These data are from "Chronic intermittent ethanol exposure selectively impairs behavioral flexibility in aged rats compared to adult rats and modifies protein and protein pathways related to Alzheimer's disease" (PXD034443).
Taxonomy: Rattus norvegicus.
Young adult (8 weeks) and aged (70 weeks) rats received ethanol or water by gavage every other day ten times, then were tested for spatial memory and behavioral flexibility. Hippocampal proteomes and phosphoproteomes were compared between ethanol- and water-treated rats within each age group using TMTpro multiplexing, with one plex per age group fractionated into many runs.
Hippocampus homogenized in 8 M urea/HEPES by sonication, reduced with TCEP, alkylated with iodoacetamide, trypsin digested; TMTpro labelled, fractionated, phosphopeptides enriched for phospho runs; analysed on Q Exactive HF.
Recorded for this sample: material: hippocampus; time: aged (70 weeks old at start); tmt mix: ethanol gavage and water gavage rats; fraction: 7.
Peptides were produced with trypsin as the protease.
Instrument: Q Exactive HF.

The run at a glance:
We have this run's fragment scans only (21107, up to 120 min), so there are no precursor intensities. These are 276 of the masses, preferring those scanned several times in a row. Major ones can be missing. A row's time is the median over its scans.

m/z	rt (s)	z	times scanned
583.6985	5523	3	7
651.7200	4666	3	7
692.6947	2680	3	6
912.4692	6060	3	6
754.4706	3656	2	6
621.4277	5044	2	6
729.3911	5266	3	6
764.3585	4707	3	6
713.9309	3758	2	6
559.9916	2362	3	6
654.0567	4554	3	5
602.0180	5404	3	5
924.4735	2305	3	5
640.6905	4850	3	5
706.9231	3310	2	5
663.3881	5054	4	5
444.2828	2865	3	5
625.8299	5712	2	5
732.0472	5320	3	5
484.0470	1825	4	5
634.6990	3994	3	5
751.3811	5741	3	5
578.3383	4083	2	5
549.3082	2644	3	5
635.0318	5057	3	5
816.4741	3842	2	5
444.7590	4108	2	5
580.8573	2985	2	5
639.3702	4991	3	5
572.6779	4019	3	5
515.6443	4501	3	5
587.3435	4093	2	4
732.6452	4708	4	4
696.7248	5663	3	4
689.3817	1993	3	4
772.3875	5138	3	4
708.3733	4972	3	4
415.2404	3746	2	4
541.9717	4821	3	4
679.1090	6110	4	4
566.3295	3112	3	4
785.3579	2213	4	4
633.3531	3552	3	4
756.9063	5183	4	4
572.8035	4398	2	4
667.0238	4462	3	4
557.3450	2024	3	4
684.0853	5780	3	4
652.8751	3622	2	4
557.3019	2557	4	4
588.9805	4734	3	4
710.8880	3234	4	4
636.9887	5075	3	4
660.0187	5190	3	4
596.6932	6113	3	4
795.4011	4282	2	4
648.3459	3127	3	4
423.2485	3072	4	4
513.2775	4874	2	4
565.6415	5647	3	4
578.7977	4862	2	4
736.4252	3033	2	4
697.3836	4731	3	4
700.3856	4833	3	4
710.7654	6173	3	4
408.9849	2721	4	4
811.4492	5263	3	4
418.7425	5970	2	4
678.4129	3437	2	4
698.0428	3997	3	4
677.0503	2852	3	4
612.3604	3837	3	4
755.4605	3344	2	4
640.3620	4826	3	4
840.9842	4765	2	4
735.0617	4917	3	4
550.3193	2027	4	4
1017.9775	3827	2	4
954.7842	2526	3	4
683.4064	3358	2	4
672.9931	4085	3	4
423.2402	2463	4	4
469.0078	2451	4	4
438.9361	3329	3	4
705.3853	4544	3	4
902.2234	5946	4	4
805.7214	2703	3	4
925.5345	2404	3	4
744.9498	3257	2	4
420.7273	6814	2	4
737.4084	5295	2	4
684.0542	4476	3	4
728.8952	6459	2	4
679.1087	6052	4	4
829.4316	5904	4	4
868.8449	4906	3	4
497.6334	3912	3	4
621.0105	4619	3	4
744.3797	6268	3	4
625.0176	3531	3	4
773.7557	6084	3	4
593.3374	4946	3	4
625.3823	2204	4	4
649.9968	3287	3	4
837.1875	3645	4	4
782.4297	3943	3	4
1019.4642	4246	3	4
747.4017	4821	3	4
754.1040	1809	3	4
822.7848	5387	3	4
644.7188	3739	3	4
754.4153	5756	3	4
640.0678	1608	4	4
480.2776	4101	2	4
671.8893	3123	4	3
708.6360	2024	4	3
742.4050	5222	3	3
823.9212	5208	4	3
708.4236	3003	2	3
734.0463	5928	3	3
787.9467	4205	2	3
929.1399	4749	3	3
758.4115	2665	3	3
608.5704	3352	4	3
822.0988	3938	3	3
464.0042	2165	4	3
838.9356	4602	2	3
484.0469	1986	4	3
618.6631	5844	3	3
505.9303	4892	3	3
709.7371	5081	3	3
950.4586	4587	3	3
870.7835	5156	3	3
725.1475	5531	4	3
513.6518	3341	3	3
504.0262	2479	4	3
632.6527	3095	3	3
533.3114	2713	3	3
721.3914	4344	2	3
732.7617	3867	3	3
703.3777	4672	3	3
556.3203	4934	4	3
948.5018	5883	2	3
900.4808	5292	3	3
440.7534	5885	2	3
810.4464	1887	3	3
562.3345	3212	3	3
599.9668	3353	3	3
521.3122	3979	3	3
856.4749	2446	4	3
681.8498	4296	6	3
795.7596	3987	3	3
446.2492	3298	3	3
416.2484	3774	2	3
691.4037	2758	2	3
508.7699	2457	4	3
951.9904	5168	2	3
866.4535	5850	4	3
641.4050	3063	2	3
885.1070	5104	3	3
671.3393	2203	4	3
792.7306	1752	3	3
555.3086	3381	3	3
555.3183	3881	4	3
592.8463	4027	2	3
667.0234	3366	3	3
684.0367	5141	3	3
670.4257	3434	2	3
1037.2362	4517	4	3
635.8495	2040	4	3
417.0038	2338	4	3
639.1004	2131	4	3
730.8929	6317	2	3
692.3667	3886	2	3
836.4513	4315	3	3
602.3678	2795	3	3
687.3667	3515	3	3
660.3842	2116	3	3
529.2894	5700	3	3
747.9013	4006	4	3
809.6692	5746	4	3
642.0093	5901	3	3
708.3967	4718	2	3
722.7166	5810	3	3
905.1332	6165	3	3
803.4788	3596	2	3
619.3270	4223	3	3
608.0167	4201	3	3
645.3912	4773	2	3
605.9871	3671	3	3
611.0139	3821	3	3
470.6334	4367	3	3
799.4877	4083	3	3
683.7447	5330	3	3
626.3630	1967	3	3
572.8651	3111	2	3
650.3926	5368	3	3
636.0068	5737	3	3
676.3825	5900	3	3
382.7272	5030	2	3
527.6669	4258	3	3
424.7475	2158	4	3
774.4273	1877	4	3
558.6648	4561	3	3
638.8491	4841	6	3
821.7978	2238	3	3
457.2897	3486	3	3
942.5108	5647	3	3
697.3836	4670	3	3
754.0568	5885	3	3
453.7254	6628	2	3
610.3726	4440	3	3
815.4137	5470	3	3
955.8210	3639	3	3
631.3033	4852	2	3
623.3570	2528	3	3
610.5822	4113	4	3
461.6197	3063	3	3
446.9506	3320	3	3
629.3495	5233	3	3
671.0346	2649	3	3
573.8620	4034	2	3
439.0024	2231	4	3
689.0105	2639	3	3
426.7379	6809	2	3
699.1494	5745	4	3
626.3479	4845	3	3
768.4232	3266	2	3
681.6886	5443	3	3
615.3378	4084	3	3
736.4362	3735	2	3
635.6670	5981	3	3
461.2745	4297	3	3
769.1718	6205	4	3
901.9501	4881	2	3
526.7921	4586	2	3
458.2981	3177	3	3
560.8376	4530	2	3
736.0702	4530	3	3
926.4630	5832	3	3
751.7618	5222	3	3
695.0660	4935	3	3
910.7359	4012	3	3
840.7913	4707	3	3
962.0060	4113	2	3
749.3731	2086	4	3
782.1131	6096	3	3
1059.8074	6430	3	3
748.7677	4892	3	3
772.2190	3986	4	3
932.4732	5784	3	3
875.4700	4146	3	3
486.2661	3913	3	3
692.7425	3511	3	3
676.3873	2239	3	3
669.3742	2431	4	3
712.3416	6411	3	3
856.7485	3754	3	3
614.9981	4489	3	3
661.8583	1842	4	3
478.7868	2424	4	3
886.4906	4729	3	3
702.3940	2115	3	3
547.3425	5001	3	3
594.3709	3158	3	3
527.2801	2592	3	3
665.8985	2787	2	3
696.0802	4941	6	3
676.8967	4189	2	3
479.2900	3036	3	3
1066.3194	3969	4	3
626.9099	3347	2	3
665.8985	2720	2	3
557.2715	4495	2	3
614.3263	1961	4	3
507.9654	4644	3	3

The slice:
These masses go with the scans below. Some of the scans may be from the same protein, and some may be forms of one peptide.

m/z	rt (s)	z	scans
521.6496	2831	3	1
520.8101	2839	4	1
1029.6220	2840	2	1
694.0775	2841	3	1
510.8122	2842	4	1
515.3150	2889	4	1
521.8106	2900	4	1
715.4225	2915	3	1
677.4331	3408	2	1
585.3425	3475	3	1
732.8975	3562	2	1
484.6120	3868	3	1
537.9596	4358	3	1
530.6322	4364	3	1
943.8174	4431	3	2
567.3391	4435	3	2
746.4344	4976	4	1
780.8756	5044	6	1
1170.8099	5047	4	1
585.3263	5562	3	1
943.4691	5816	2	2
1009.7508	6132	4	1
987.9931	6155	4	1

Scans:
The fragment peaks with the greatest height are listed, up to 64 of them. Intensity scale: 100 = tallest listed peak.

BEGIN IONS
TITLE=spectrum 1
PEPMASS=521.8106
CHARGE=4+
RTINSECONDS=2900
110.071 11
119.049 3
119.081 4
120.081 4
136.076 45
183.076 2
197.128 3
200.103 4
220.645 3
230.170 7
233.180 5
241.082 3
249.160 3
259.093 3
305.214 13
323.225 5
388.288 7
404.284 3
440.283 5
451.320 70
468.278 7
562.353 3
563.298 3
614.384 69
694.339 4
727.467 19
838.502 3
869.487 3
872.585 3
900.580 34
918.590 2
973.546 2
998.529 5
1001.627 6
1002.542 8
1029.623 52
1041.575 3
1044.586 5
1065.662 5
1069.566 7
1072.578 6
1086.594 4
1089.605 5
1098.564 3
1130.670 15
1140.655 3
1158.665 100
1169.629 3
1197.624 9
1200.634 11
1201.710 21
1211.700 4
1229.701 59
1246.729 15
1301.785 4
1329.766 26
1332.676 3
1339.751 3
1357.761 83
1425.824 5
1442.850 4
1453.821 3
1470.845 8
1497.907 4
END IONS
Assignment: [TMTpro]-YK[TMTpro]EEAQLYK[TMTpro]
Assignment confidence: 0.99
Protein: Exocyst complex component 3 (Exoc3, Q62825)
Assignments:
Y immonium	136.076
int(AQ)	200.103
int(EE-18)	241.082
int(EE)	259.093
cleaved tag	305.214
a(1)	440.283
y(1)	451.320
b(1)	468.278
int(K[TMTpro]E)	562.353
y(2)	614.384
y(3)	727.467
y(4)-17	838.502
a(2)	872.585
b(2)	900.580
a(3)	1001.627
b(3)	1029.623
a(4)	1130.670
b(4)-18	1140.655
b(4)	1158.665
a(5)	1201.710
b(5)-18	1211.700
b(5)	1229.701
a(6)	1329.766
b(6)-18	1339.751
b(6)	1357.761
a(7)	1442.850
b(7)-17	1453.821
b(7)	1470.845

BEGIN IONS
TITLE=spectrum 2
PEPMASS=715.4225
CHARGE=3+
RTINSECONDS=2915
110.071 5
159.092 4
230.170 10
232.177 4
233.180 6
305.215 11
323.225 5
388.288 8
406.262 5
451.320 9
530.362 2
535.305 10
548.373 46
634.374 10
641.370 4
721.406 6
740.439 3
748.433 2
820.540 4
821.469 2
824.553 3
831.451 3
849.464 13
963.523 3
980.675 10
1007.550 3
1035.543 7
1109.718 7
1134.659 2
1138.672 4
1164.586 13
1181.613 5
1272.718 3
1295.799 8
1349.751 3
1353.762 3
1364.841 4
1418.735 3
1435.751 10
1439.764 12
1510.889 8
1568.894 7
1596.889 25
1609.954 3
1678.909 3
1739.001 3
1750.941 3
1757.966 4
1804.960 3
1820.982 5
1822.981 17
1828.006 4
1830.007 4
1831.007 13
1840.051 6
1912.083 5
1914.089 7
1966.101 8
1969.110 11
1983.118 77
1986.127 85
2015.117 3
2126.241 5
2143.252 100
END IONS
Assignment: [TMTpro]-TEVSQWEK[TMTpro]PK[TMTpro]
Assignment confidence: 0.99
Protein: WW domain-containing adaptor with coiled-coil (Wac, A0ABZ3NNR9)
Assignments:
W immonium	159.092
cleaved tag	305.215
b(1)	406.262
y(1)	451.320
y(2)-18	530.362
b(2)	535.305
y(2)	548.373
b(3)	634.374
b(4)	721.406
int(WEK[TMTpro])	748.433
a(5)	821.469
b(5)-18	831.451
b(5)	849.464
y(3)	980.675
a(6)	1007.550
b(6)	1035.543
y(4)	1109.718
b(7)	1164.586
y(5)	1295.799
y(7)	1510.889
a(8)	1568.894
b(8)	1596.889
y(8)	1609.954
y(9)	1739.001

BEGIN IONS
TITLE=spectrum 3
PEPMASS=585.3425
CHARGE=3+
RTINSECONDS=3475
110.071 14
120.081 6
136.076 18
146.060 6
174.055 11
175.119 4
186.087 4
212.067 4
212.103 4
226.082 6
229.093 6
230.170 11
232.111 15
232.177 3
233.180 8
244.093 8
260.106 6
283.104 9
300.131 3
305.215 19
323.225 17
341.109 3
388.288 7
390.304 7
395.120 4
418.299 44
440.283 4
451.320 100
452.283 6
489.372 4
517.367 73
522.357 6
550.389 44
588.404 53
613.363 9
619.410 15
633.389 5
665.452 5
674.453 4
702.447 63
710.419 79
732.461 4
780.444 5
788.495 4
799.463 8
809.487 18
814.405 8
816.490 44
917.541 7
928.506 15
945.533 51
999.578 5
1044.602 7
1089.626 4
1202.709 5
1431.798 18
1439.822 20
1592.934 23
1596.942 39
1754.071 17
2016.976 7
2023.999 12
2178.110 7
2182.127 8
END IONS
Assignment: [TMTpro]-LVANNEVC[Carbamidomethyl]VK[TMTpro]
Assignment confidence: 0.99
Protein: Kelch-like protein 11 (Klhl11, D3ZPJ1)
Assignments:
int(AN)	186.087
int(NE-18)	226.082
int(NN)	229.093
int(VC[Carbamidomethyl]-28)	232.111
int(NE)	244.093
int(VC[Carbamidomethyl])	260.106
int(ANN)	300.131
cleaved tag	305.215
a(1)	390.304
b(1)	418.299
y(1)	451.320
a(2)	489.372
b(2)	517.367
y(2)	550.389
b(3)	588.404
a(4)	674.453
b(4)	702.447
y(3)	710.419
a(5)	788.495
b(5)-17	799.463
y(4)	809.487
b(5)	816.490
a(6)	917.541
b(6)-17	928.506
b(6)	945.533
b(7)	1044.602

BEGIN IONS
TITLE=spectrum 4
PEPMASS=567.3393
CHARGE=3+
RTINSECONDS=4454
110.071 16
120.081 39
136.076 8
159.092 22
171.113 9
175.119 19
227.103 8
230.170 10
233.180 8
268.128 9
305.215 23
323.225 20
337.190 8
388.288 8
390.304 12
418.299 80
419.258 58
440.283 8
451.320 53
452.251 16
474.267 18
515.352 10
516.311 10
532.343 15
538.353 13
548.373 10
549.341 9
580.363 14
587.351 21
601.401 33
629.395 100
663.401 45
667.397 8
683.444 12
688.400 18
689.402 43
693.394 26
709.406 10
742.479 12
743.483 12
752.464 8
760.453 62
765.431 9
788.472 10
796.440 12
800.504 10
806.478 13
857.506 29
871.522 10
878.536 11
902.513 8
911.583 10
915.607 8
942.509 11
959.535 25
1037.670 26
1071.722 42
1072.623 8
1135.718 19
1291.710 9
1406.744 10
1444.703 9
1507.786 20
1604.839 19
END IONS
Assignment: [TMTpro]-GGPILGNVTIVAER
Assignment confidence: 0.99
Protein: Mitotic spindle organizing protein 2B (Mzt2b, A0ABK0M5Y9)
Assignments:
y(1)	175.119
cleaved tag	305.215
b(2)	419.258
y(4)	474.267
b(3)	516.311
y(5)	587.351
a(4)	601.401
b(4)	629.395
y(6)	688.400
b(5)	742.479

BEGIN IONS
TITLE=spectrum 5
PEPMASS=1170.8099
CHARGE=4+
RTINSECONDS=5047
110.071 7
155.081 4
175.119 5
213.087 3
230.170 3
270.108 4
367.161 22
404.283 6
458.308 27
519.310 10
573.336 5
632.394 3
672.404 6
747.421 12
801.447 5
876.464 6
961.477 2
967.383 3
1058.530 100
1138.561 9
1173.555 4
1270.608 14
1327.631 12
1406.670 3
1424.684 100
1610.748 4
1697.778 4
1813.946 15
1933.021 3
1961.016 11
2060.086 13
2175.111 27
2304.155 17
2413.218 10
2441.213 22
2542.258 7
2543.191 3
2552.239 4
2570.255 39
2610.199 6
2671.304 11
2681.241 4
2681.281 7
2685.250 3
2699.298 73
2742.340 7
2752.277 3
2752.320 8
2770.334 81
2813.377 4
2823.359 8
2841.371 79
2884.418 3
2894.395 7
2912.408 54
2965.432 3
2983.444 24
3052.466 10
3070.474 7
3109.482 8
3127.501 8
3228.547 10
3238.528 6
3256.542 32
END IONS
Assignment: [TMTpro]-VDIDEFDENK[TMTpro]FVDEHEEAAAASGEPGPDPC[Carbamidomethyl]EVDGLLR
Assignment confidence: 0.99
Protein: Actin-related protein 2/3 complex subunit 5-like protein (Arpc5l, A1L108)
Assignments:
H immonium	110.071
int(PG)	155.081
y(1)	175.119
int(PD)	213.087
int(GPD)	270.108
int(PGPD)	367.161
b(1)	404.283
y(4)	458.308
b(2)	519.310
y(5)	573.336
b(3)	632.394
y(6)	672.404
b(4)	747.421
y(7)	801.447
b(5)	876.464
y(8)	961.477
y(9)	1058.530
b(7)	1138.561
y(10)	1173.555
y(11)	1270.608
y(12)	1327.631
y(13)-18	1406.670
y(13)	1424.684
y(15)	1610.748
y(16)	1697.778
b(10)	1813.946
a(11)	1933.021
b(11)	1961.016
b(12)	2060.086
b(13)	2175.111
b(14)	2304.155
a(15)	2413.218
b(15)	2441.213
a(16)	2542.258
b(16)-18	2552.239
b(16)	2570.255
a(17)	2671.304
b(17)-18	2681.281
b(17)	2699.298
a(18)	2742.340
b(18)-18	2752.320
b(18)	2770.334
a(19)	2813.377
b(19)-18	2823.359
b(19)	2841.371
a(20)	2884.418
b(20)-18	2894.395
b(20)	2912.408
b(21)-18	2965.432
b(21)	2983.444
b(22)-18	3052.466
b(22)	3070.474
b(23)-18	3109.482
b(23)	3127.501
a(24)	3228.547
b(24)-18	3238.528
b(24)	3256.542

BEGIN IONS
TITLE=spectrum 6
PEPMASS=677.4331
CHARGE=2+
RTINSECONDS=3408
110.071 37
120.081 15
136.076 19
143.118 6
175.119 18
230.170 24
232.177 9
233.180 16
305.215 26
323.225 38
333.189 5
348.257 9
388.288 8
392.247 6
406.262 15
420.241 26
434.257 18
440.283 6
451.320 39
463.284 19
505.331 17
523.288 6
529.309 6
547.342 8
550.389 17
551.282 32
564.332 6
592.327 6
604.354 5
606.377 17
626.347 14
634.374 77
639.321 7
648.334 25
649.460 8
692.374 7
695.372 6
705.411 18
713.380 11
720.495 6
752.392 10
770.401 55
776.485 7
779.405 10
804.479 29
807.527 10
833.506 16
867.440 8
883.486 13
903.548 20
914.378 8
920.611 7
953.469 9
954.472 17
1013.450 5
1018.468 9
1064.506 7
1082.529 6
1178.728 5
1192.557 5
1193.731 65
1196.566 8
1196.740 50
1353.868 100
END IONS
Assignment: [TMTpro]-ELSAVVK[TMTpro]
Assignment confidence: 0.99
Protein: Protein SGT1 homolog (Sugt1, B0BN85)
Assignments:
cleaved tag	305.215
a(1)	406.262
b(1)	434.257
y(1)	451.320
b(2)	547.342
y(2)	550.389
a(3)	606.377
b(3)	634.374
y(3)	649.460
b(4)	705.411
y(4)	720.495
a(5)	776.485
b(5)	804.479
y(5)	807.527
b(6)	903.548
y(6)	920.611
p	1353.868

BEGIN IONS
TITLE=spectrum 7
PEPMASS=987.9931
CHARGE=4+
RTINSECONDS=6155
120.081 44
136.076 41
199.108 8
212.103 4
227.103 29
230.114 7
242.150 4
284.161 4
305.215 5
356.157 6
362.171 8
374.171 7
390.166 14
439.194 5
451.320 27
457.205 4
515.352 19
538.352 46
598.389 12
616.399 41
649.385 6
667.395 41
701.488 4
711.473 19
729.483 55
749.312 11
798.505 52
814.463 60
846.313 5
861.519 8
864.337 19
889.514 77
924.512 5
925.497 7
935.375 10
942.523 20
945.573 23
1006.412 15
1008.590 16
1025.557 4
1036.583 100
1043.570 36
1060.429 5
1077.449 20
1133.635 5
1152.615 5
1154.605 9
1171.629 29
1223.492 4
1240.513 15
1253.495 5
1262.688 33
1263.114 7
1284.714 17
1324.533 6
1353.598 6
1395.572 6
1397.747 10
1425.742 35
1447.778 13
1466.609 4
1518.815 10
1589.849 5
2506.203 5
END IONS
Assignment: [TMTpro]-PLTIC[Carbamidomethyl]FPEYPGSNTYEDAAAYIQTQFESK[TMTpro]
Assignment confidence: 0.99
Protein: Guanine nucleotide-binding protein G(o) subunit alpha (Gnao1, P59215)
Assignments:
F immonium	120.081
Y immonium	136.076
int(PE-28)	199.108
int(QT-18)	212.103
int(PE)	227.103
int(QT)	230.114
int(IQ)	242.150
cleaved tag	305.215
int(PGSN)	356.157
int(FPE)	374.171
int(PEY)	390.166
y(1)	451.320
int(PGSNT)	457.205
b(2)	515.352
y(2)	538.352
b(3)-18	598.389
b(3)	616.399
y(3)-18	649.385
y(3)	667.395
a(4)	701.488
b(4)-18	711.473
b(4)	729.483
y(4)	814.463
a(5)	861.519
b(5)	889.514
y(5)-18	924.512
y(5)-17	925.497
y(5)	942.523
a(6)	1008.590
y(6)-18	1025.557
b(6)	1036.583
y(6)	1043.570
b(7)	1133.635
y(7)-17	1154.605
y(7)	1171.629
b(8)	1262.688
y(8)	1284.714
a(9)	1397.747
b(9)	1425.742
y(9)	1447.778
y(10)	1518.815
y(11)	1589.849
y(20)-18	2506.203

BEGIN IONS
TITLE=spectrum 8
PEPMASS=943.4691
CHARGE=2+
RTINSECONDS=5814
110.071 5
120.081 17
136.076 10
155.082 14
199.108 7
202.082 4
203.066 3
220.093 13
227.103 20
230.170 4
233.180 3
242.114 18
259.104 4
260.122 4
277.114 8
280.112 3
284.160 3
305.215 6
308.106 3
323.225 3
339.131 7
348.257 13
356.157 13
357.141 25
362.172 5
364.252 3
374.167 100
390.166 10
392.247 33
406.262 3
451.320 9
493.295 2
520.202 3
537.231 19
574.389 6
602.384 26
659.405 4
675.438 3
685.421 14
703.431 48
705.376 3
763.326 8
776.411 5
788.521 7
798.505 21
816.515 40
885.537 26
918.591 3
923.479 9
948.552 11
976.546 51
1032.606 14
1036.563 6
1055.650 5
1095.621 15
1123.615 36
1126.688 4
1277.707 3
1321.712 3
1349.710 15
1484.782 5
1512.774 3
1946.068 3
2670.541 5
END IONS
Assignment: [TMTpro]-SPLTIC[Carbamidomethyl]FPEYPGSN
Assignment confidence: 0.99
Protein: Guanine nucleotide-binding protein G(o) subunit alpha (Gnao1, P59215)
Assignments:
F immonium	120.081
Y immonium	136.076
int(PG)	155.082
int(PE-28)	199.108
y(2)-18	202.082
y(2)-17	203.066
y(2)	220.093
int(PE)	227.103
int(PGS)	242.114
y(3)-18	259.104
y(3)	277.114
int(C[Carbamidomethyl]F-28)	280.112
cleaved tag	305.215
int(C[Carbamidomethyl]F)	308.106
y(4)-18	356.157
y(4)-17	357.141
a(1)	364.252
y(4)	374.167
int(PEY)	390.166
b(1)	392.247
y(5)-17	520.202
y(5)	537.231
a(3)	574.389
b(3)	602.384
a(4)	675.438
b(4)-18	685.421
b(4)	703.431
y(7)	763.326
a(5)	788.521
b(5)-18	798.505
b(5)	816.515
a(6)	948.552
b(6)	976.546
a(7)	1095.621
b(7)	1123.615
a(9)	1321.712
b(9)	1349.710
a(10)	1484.782
b(10)	1512.774

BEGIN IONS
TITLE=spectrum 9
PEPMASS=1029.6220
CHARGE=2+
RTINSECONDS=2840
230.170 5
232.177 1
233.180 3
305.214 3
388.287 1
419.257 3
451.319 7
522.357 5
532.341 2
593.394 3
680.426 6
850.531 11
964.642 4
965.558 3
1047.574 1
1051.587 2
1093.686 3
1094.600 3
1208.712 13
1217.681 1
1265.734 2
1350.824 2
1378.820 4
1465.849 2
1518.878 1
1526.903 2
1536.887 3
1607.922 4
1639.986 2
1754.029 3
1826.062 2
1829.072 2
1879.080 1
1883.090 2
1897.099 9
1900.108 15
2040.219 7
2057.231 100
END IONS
Assignment: [TMTpro]-NLK[TMTpro]EDGISAAK[TMTpro]
Assignment confidence: 0.99
Protein: Guanine nucleotide-binding protein G(o) subunit alpha (Gnao1, P59215)
Assignments:
cleaved tag	305.214
b(1)	419.257
y(1)	451.319
y(2)	522.357
b(2)	532.341
y(3)	593.394
y(4)	680.426
y(6)	850.531
b(3)	964.642
y(7)	965.558
b(4)	1093.686
y(8)	1094.600
b(5)	1208.712
b(6)	1265.734
a(7)	1350.824
b(7)	1378.820
b(8)	1465.849
b(9)-18	1518.878
y(9)	1526.903
b(9)	1536.887
b(10)	1607.922
y(10)	1639.986

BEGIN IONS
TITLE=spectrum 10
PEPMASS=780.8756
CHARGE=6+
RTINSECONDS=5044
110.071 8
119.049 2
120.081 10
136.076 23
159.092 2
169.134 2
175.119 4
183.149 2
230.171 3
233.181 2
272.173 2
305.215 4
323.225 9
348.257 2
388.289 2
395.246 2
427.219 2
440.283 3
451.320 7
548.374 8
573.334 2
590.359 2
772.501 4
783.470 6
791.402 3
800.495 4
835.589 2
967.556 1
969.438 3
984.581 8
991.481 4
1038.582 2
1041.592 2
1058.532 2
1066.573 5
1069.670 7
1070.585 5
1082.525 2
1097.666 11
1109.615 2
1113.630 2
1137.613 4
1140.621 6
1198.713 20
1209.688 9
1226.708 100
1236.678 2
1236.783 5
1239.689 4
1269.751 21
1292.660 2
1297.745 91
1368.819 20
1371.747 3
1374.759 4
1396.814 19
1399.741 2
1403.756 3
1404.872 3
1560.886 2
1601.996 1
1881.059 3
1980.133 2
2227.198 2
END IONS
The same neutral mass as scan 5, at another charge and at about the same time. The peaks in common include scan 5's y(1), y(5) and y(9).
Assignment: [TMTpro]-VDIDEFDENK[TMTpro]FVDEHEEAAAASGEPGPDPC[Carbamidomethyl]EVDGLLR
Assignment confidence: 0.60
Protein: Actin-related protein 2/3 complex subunit 5-like protein (Arpc5l, A1L108), if the peptide is right
Assignments:
H immonium	110.071
F immonium	120.081
y(1)	175.119
cleaved tag	305.215
y(5)	573.334
y(20)^2	991.481
y(9)	1058.532

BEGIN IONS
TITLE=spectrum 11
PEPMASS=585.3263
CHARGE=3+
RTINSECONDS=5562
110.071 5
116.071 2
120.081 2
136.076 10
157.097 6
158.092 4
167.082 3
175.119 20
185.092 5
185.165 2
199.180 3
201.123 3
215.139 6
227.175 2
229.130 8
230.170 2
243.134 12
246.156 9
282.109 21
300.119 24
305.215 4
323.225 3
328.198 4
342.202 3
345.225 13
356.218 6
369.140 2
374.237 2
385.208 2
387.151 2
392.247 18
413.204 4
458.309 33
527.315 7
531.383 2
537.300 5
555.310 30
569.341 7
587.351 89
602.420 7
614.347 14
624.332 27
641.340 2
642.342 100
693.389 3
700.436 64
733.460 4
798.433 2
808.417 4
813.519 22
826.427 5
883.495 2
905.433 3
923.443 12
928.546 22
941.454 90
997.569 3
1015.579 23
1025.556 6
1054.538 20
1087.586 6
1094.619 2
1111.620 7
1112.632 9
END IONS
Assignment: [TMTpro]-SYSPSDLIELVAR
Assignment confidence: 0.99
Protein: Elongator complex protein 3 (Elp3, D4ACM1)
Assignments:
Y immonium	136.076
int(SP-28)	157.097
y(1)-17	158.092
int(SP-18)	167.082
y(1)	175.119
int(SP)	185.092
int(LI-28)	199.180
int(IE-28)	215.139
int(LI)	227.175
y(2)-17	229.130
int(IE)	243.134
y(2)	246.156
int(PSD-18)	282.109
int(PSD)	300.119
cleaved tag	305.215
y(3)-17	328.198
int(DLI)	342.202
y(3)	345.225
int(LIE)	356.218
int(SPSD)	387.151
b(1)	392.247
int(PSDL)	413.204
y(4)	458.309
a(2)	527.315
b(2)-18	537.300
b(2)	555.310
y(5)-18	569.341
y(5)	587.351
a(3)	614.347
b(3)-18	624.332
b(3)	642.342
y(6)	700.436
a(5)	798.433
b(5)-18	808.417
y(7)	813.519
b(5)	826.427
b(6)-18	923.443
y(8)	928.546
b(6)	941.454
y(9)-18	997.569
y(9)	1015.579
b(7)	1054.538
y(10)-18	1094.619
y(10)	1112.632

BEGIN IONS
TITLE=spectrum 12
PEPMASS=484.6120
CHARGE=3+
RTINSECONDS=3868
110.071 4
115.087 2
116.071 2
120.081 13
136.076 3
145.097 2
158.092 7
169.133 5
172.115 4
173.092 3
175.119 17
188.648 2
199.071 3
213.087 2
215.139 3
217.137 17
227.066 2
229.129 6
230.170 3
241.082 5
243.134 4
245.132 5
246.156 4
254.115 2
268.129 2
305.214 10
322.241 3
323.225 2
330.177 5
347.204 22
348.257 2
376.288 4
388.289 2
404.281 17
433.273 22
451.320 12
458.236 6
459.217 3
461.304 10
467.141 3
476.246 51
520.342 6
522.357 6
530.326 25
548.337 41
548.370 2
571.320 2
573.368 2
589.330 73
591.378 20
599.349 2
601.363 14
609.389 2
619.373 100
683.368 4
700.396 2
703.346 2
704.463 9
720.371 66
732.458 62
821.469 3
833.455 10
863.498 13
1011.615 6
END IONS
Assignment: [TMTpro]-VGSALMIETAR
Assignment confidence: 0.99
Protein: Calcium-independent phospholipase A2-gamma (Pnpla8, D3ZRC4)
Assignments:
int(TA-28)	145.097
y(1)-17	158.092
int(TA)	173.092
y(1)	175.119
int(IE-28)	215.139
int(LM-28)	217.137
y(2)-17	229.129
int(IE)	243.134
int(LM)	245.132
y(2)	246.156
cleaved tag	305.214
y(3)-17	330.177
y(3)	347.204
a(1)	376.288
b(1)	404.281
y(4)-18	458.236
y(4)-17	459.217
b(2)	461.304
y(4)	476.246
a(3)	520.342
b(3)-18	530.326
b(3)	548.337
y(5)-18	571.320
y(5)	589.330
a(4)	591.378
b(4)-18	601.363
b(4)	619.373
y(6)-17	703.346
a(5)	704.463
y(6)	720.371
b(5)	732.458
y(7)	833.455
b(6)	863.498

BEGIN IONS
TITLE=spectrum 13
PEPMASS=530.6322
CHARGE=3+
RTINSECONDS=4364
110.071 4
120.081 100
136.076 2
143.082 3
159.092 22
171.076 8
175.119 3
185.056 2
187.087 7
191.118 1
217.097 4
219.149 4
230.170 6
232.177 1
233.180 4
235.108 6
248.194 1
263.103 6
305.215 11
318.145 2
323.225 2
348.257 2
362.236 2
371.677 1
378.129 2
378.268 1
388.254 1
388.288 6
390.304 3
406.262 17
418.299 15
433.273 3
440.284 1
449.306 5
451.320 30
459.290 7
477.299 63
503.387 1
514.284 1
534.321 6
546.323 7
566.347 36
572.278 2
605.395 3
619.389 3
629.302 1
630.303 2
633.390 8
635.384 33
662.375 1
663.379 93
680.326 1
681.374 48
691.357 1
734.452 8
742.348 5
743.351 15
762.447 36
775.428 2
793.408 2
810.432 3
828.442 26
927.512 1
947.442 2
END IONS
Assignment: [TMTpro]-TAWVFDDK[TMTpro]
Assignment confidence: 0.99
Protein: Eukaryotic translation initiation factor 2 subunit 1 (Eif2s1, P68101)
Assignments:
F immonium	120.081
W immonium	159.092
int(FD-28)	235.108
int(FD)	263.103
cleaved tag	305.215
int(FDD)	378.129
a(1)	378.268
b(1)	406.262
a(2)	449.306
y(1)	451.320
b(2)-18	459.290
b(2)	477.299
y(2)	566.347
a(3)	635.384
b(3)	663.379
y(3)	681.374
a(4)	734.452
b(4)	762.447
y(4)-18	810.432
y(4)	828.442
y(5)	927.512

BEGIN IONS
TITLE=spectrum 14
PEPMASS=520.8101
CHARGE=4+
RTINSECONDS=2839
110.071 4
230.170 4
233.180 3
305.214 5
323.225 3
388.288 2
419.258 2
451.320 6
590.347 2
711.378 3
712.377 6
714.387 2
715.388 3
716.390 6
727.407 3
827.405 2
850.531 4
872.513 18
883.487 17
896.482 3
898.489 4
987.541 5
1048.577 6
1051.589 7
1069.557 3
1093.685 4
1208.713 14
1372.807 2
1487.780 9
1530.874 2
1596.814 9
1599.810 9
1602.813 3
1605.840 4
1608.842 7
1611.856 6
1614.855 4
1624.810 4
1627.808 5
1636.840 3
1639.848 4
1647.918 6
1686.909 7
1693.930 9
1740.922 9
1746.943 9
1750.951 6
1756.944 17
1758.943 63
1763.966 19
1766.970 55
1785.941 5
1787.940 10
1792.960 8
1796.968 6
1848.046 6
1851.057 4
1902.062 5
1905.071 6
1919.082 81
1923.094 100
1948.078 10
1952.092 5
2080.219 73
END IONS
Assignment: [TMTpro]-NLK[TMTpro]EDGISAAK[TMTpro] with a sodium ion in place of a proton (+21.982 Da) (unlocalised)
Assignment confidence: 0.40
Protein: Guanine nucleotide-binding protein G(o) subunit alpha (Gnao1, P59215), if the peptide is right
Assignments:
cleaved tag	305.214
b(1)	419.258
y(1)	451.320
y(6)	850.531
y(7)	987.541
b(4)	1093.685
y(9)-18	1530.874
p	2080.219

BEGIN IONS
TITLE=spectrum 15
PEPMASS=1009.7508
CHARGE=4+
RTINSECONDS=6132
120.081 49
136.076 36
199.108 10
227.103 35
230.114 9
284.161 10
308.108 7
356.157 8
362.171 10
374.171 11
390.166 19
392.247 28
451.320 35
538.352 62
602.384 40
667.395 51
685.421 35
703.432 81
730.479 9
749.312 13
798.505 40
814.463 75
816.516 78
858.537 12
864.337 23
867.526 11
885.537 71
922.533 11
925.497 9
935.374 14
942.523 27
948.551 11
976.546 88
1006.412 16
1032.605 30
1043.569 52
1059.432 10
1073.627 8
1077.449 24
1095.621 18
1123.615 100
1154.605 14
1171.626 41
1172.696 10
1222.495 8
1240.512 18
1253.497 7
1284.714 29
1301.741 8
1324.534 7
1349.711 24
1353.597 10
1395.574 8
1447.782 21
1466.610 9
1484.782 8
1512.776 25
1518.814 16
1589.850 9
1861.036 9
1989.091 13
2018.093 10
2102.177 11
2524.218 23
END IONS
Against scan 7, the neutral mass is about 87.03 Da heavier. The peaks in common include scan 7's y(4), y(5), y(6), y(7), y(8), y(9), y(10) and y(11). Shifted by that mass: scan 7's b(2) to 602.384 (b(3) here), b(3) to 703.432 (b(4) here), b(4) to 816.516 (b(5) here), b(5) to 976.546 (b(6) here), b(6) to 1123.615 (b(7) here).
Assignment: [TMTpro]-SPLTIC[Carbamidomethyl]FPEYPGSNTYEDAAAYIQTQFESK[TMTpro]
Assignment confidence: 0.99
Protein: Guanine nucleotide-binding protein G(o) subunit alpha (Gnao1, P59215)
Assignments:
F immonium	120.081
Y immonium	136.076
int(PE-28)	199.108
int(PE)	227.103
int(QT)	230.114
int(C[Carbamidomethyl]F)	308.108
int(PGSN)	356.157
int(FPE)	374.171
int(PEY)	390.166
b(1)	392.247
y(1)	451.320
y(2)	538.352
b(3)	602.384
y(3)	667.395
b(4)-18	685.421
b(4)	703.432
b(5)-18	798.505
y(4)	814.463
b(5)	816.516
y(5)-17	925.497
y(5)	942.523
a(6)	948.551
b(6)	976.546
y(6)	1043.569
a(7)	1095.621
b(7)	1123.615
y(7)-17	1154.605
y(7)	1171.626
y(8)	1284.714
b(9)	1349.711
y(9)	1447.782
a(10)	1484.782
b(10)	1512.776
y(10)	1518.814
y(11)	1589.850
y(20)	2524.218

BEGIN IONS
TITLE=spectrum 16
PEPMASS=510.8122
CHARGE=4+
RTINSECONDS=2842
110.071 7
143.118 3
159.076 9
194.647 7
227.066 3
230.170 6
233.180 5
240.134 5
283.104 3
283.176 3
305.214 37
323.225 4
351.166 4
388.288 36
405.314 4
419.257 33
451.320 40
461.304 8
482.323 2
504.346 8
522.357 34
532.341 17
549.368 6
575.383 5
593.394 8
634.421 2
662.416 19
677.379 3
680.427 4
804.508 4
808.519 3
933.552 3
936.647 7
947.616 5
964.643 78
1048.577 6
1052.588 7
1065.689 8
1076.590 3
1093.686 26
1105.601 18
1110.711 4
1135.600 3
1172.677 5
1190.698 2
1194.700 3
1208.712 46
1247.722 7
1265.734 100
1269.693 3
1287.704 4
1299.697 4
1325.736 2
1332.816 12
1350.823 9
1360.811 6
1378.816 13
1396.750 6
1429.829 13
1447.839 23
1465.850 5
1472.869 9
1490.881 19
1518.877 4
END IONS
Compared with scan 9, this peptide measures about 18.01 Da lighter. Shared peaks include scan 9's b(3), b(4), b(5), b(6), b(7), y(1), y(2) and y(3). Moved by the same mass: that scan's b(8) to 1447.839, b(9) to 1518.877, y(4) to 662.416, y(8) to 1076.590.
Assignment: [TMTpro]-NLK[TMTpro]EDGIS[Dehydrated]AAK[TMTpro]
Assignment confidence: 0.65
Lower-ranked matches: [TMTpro]-NLK[TMTpro]ED[Dehydrated]GISAAK[TMTpro] [0.20]
Same sequence; the site is what is uncertain.
Protein: Guanine nucleotide-binding protein G(o) subunit alpha (Gnao1, P59215)
Assignments, taking the likeliest candidate:
int(GIS[Dehydrated])	240.134
cleaved tag	305.214
b(1)	419.257
y(1)	451.320
a(2)	504.346
y(2)	522.357
b(2)	532.341
y(3)-18	575.383
y(3)	593.394
y(4)	662.416
int(K[TMTpro]ED)	677.379
a(3)	936.647
b(3)-17	947.616
b(3)	964.643
a(4)	1065.689
y(8)	1076.590
b(4)	1093.686
b(5)-18	1190.698
b(5)	1208.712
b(6)-18	1247.722
b(6)	1265.734
a(7)	1350.823
b(7)-18	1360.811
b(7)	1378.816
b(8)-18	1429.829
b(8)	1447.839
y(9)-18	1490.881
b(9)	1518.877

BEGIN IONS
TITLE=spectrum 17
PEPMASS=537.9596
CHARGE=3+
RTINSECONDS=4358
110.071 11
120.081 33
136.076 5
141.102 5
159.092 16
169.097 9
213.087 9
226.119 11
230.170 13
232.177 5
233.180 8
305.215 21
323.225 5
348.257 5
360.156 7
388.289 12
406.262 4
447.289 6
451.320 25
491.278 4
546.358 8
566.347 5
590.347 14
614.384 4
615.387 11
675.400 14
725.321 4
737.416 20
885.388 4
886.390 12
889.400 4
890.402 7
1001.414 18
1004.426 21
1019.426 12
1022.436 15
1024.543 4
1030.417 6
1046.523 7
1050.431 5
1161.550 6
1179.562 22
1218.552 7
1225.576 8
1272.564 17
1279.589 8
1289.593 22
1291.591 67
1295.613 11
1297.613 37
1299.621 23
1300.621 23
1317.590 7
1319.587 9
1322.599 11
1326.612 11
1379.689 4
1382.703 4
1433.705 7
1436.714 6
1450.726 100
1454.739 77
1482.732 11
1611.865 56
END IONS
Assignment: not identified

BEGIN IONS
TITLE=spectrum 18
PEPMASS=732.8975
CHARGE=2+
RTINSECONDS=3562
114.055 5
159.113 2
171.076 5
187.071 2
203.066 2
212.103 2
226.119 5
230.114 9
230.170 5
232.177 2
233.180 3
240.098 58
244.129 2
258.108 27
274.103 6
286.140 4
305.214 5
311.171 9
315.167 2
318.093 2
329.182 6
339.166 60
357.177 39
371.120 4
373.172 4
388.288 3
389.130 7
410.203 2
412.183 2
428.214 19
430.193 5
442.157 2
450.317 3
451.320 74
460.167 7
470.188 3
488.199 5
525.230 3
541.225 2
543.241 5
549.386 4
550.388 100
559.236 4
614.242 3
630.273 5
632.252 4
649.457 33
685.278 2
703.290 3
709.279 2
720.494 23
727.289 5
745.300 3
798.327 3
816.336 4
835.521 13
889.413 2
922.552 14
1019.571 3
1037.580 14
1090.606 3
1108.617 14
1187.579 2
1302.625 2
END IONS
Assignment: [Acetyl]-AGSVADSDAVVK[TMTpro]
Assignment confidence: 0.99
Protein: Galectin (Lgalsl, B4F7A3)
Assignments:
b(1)	114.055
b(2)	171.076
int(AD)	187.071
int(DS)	203.066
int(GSV-18)	226.119
a(3)	230.114
b(3)-18	240.098
int(GSV)	244.129
b(3)	258.108
int(ADS)	274.103
int(VAD)	286.140
cleaved tag	305.214
int(GSVA)	315.167
int(DSD)	318.093
a(4)	329.182
b(4)-18	339.166
b(4)	357.177
int(SVAD)	373.172
int(ADSD)	389.130
b(5)-18	410.203
b(5)	428.214
y(1)	451.320
b(6)-18	525.230
b(6)	543.241
y(2)	550.388
b(7)	630.273
y(3)	649.457
y(4)	720.494
b(8)-18	727.289
b(8)	745.300
b(9)-18	798.327
b(9)	816.336
y(5)	835.521
y(6)	922.552
y(7)-18	1019.571
y(7)	1037.580
y(8)-18	1090.606
y(8)	1108.617

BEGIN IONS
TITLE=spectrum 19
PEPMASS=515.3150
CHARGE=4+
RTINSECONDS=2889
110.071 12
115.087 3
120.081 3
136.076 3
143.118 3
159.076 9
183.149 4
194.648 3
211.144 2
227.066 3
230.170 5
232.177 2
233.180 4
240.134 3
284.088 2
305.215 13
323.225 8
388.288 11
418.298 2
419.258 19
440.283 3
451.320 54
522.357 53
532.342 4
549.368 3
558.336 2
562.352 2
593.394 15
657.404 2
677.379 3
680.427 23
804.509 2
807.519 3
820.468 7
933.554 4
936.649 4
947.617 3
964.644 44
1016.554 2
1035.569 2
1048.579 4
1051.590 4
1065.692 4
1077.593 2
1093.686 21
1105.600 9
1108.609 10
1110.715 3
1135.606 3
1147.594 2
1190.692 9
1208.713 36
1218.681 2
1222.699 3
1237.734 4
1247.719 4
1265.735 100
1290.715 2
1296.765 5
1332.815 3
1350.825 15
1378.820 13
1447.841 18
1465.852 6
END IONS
The same neutral mass as scan 9, at another charge. Recurring here: scan 9's b(5), b(6), b(7), b(8), y(1), y(2), y(3) and y(4).
Assignment: [TMTpro]-NLK[TMTpro]EDGISAAK[TMTpro]
Assignment confidence: 0.99
Protein: Guanine nucleotide-binding protein G(o) subunit alpha (Gnao1, P59215)
Assignments:
int(SA)	159.076
cleaved tag	305.215
b(1)	419.258
y(1)	451.320
y(2)	522.357
b(2)	532.342
int(K[TMTpro]E)	562.352
y(3)	593.394
int(K[TMTpro]ED)	677.379
y(4)	680.427
a(3)	936.649
b(3)-17	947.617
b(3)	964.644
a(4)	1065.692
b(4)	1093.686
b(5)	1208.713
a(6)	1237.734
b(6)-18	1247.719
b(6)	1265.735
a(7)	1350.825
b(7)	1378.820
b(8)-18	1447.841
b(8)	1465.852

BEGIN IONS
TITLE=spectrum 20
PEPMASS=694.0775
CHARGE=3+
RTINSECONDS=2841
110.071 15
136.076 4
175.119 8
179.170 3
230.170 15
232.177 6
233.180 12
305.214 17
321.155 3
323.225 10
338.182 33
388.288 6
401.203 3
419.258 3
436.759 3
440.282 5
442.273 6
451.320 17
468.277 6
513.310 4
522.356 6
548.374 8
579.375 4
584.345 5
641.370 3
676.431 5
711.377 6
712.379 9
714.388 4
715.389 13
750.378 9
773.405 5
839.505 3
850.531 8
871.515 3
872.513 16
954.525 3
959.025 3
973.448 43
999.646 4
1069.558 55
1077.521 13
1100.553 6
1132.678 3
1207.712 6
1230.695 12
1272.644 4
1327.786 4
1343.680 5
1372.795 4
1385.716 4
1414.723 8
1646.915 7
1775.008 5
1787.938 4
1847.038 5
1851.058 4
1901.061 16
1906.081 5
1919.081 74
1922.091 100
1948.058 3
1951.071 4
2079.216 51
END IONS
Assignment: [TMTpro]-NLK[TMTpro]EDGISAAK[TMTpro] with a sodium ion in place of a proton (+21.982 Da) (unlocalised)
Assignment confidence: 0.40
Protein: Guanine nucleotide-binding protein G(o) subunit alpha (Gnao1, P59215), if the peptide is right
Assignments:
cleaved tag	305.214
b(1)	419.258
y(1)	451.320
y(2)	522.356
y(6)	850.531
b(5)	1230.695

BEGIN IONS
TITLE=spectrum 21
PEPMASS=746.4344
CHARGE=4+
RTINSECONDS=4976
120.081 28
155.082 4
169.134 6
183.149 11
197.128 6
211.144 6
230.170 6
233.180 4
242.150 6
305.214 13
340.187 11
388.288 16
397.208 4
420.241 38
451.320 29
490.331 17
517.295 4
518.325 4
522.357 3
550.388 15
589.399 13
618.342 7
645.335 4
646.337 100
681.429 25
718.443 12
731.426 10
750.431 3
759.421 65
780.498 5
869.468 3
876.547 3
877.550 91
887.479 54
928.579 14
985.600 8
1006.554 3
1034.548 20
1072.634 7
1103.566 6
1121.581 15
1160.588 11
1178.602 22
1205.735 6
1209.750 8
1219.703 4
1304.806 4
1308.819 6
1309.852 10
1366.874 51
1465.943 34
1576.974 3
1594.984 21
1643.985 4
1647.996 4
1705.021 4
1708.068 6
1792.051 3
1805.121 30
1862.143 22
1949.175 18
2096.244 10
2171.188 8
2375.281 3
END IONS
Assignment: [TMTpro]-DPEIQFSGPLEVGK[TMTpro]PVMVK[TMTpro]
Assignment confidence: 0.99
Protein: Vascular cell adhesion protein 1 (Vcam1, P29534)
Assignments:
F immonium	120.081
int(GP)	155.082
int(PV-28)	169.134
int(PL-28)	183.149
int(PV)	197.128
int(PL)	211.144
int(IQ)	242.150
cleaved tag	305.214
int(PEI)	340.187
int(GPLE)	397.208
b(1)	420.241
y(1)	451.320
int(GK[TMTpro])	490.331
b(2)	517.295
y(2)	550.388
int(VGK[TMTpro])	589.399
a(3)	618.342
b(3)	646.337
y(3)	681.429
int(EVGK[TMTpro])	718.443
a(4)	731.426
b(4)	759.421
y(4)	780.498
b(5)-18	869.468
y(5)	877.550
b(5)	887.479
int(PLEVGK[TMTpro])	928.579
a(6)	1006.554
b(6)	1034.548
b(7)-18	1103.566
b(7)	1121.581
b(8)-18	1160.588
b(8)	1178.602
y(6)	1309.852
y(7)	1366.874
y(8)	1465.943
y(9)-18	1576.974
y(9)	1594.984
y(10)	1708.068
y(11)	1805.121
y(12)	1862.143
y(13)	1949.175
y(14)	2096.244

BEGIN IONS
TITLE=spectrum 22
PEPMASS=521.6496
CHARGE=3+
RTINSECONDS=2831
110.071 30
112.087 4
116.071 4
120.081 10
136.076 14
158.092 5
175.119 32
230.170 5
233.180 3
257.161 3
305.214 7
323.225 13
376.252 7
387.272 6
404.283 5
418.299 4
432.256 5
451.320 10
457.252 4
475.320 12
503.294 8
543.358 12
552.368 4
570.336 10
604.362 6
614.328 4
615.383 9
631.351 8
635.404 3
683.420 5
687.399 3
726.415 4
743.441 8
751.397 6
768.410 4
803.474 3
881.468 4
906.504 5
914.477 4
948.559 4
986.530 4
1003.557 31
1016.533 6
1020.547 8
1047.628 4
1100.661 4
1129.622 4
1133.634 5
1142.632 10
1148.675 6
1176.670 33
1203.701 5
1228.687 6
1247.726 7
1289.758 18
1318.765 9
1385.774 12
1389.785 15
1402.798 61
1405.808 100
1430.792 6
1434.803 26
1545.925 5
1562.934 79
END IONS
Assignment: [TMTpro]-VRPYQVELVR
Assignment confidence: 0.99
Protein: Elongator complex protein 3 (Elp3, D4ACM1)
Assignments:
R-17 immonium	112.087
Y immonium	136.076
y(1)-17	158.092
y(1)	175.119
y(2)-17	257.161
cleaved tag	305.214
y(3)	387.272
b(1)	404.283
b(2)-17	543.358
y(5)	615.383
y(6)-17	726.415
y(6)	743.441
b(4)-17	803.474
y(7)	906.504
b(5)	948.559
y(8)-17	986.530
y(8)	1003.557
b(6)	1047.628
y(9)-17	1142.632
a(7)	1148.675
b(7)	1176.670
b(8)	1289.758
p	1562.934

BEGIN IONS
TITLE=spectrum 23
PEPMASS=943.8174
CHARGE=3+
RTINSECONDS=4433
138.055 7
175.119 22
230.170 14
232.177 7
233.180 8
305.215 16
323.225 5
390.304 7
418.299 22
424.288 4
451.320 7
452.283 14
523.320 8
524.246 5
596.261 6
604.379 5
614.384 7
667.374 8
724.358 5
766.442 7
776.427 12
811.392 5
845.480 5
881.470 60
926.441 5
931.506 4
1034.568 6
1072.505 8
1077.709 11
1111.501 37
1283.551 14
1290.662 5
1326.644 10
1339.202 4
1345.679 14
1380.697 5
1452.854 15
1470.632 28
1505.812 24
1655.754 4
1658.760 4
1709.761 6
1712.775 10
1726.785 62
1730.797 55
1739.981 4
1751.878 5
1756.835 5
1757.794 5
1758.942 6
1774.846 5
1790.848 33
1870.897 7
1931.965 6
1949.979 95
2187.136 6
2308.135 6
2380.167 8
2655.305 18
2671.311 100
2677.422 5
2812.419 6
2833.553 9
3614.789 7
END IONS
Assignment: [TMTpro]-FAGSVDPTMDK[TMTpro]FNSSIAYDR
Assignment confidence: 0.99
Protein: Argininosuccinate lyase (Asl, P20673)
Assignments:
y(1)	175.119
cleaved tag	305.215
a(1)	424.288
b(1)	452.283
b(2)	523.320
y(4)	524.246
b(4)	667.374
y(6)	724.358
b(5)	766.442
y(7)	811.392
b(6)	881.470
y(9)	1072.505
y(14)-17	1931.965
b(19)	2655.305

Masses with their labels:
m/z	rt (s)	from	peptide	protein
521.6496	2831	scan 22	[TMTpro]-VRPYQVELVR	Elp3
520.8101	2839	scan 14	[TMTpro]-NLK[TMTpro]EDGISAAK[TMTpro] plus a sodium ion in place of a proton (+21.982 Da), site not determined (only a guess)	Gnao1, if the peptide is right
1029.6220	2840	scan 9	[TMTpro]-NLK[TMTpro]EDGISAAK[TMTpro]	Gnao1
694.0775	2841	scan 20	[TMTpro]-NLK[TMTpro]EDGISAAK[TMTpro] and a sodium ion in place of a proton (+21.982 Da), position not fixed by the fragments (only a guess)	Gnao1, if the peptide is right
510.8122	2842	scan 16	[TMTpro]-NLK[TMTpro]EDGIS[Dehydrated]AAK[TMTpro] (site uncertain)	Gnao1
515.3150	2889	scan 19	[TMTpro]-NLK[TMTpro]EDGISAAK[TMTpro]	Gnao1
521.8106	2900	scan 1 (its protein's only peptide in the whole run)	[TMTpro]-YK[TMTpro]EEAQLYK[TMTpro]	Exoc3 (rests on one peptide)
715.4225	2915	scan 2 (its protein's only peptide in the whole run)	[TMTpro]-TEVSQWEK[TMTpro]PK[TMTpro]	Wac (rests on one peptide)
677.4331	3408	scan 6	[TMTpro]-ELSAVVK[TMTpro]	Sugt1
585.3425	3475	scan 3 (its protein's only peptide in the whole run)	[TMTpro]-LVANNEVC[Carbamidomethyl]VK[TMTpro]	Klhl11 (rests on one peptide)
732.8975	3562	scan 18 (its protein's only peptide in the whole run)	[Acetyl]-AGSVADSDAVVK[TMTpro]	Lgalsl (rests on one peptide)
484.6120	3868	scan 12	[TMTpro]-VGSALMIETAR	Pnpla8
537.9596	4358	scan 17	unassigned	-
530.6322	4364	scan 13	[TMTpro]-TAWVFDDK[TMTpro]	Eif2s1
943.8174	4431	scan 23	[TMTpro]-FAGSVDPTMDK[TMTpro]FNSSIAYDR	Asl
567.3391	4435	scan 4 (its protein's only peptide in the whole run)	[TMTpro]-GGPILGNVTIVAER	Mzt2b (rests on one peptide)
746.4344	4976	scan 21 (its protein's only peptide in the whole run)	[TMTpro]-DPEIQFSGPLEVGK[TMTpro]PVMVK[TMTpro]	Vcam1 (rests on one peptide)
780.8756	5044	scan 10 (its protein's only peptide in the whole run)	[TMTpro]-VDIDEFDENK[TMTpro]FVDEHEEAAAASGEPGPDPC[Carbamidomethyl]EVDGLLR (uncertain)	Arpc5l, if the peptide is right (rests on one peptide)
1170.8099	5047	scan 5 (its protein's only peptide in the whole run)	[TMTpro]-VDIDEFDENK[TMTpro]FVDEHEEAAAASGEPGPDPC[Carbamidomethyl]EVDGLLR	Arpc5l (rests on one peptide)
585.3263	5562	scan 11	[TMTpro]-SYSPSDLIELVAR	Elp3
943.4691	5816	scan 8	[TMTpro]-SPLTIC[Carbamidomethyl]FPEYPGSN	Gnao1
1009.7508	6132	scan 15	[TMTpro]-SPLTIC[Carbamidomethyl]FPEYPGSNTYEDAAAYIQTQFESK[TMTpro]	Gnao1
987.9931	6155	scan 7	[TMTpro]-PLTIC[Carbamidomethyl]FPEYPGSNTYEDAAAYIQTQFESK[TMTpro]	Gnao1

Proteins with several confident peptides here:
- Scans 7, 8, 9, 15, 16 and 19: 4 peptides of Guanine nucleotide-binding protein G(o) subunit alpha (Gnao1, P59215). These scans cover residues 22-32 and 282-311 of its 354 residues. Scans 14 and 20 may belong here too.
- Scans 11 and 22: 2 peptides of Elongator complex protein 3 (Elp3, D4ACM1). These scans cover residues 346-358 and 422-431 of its 554 residues.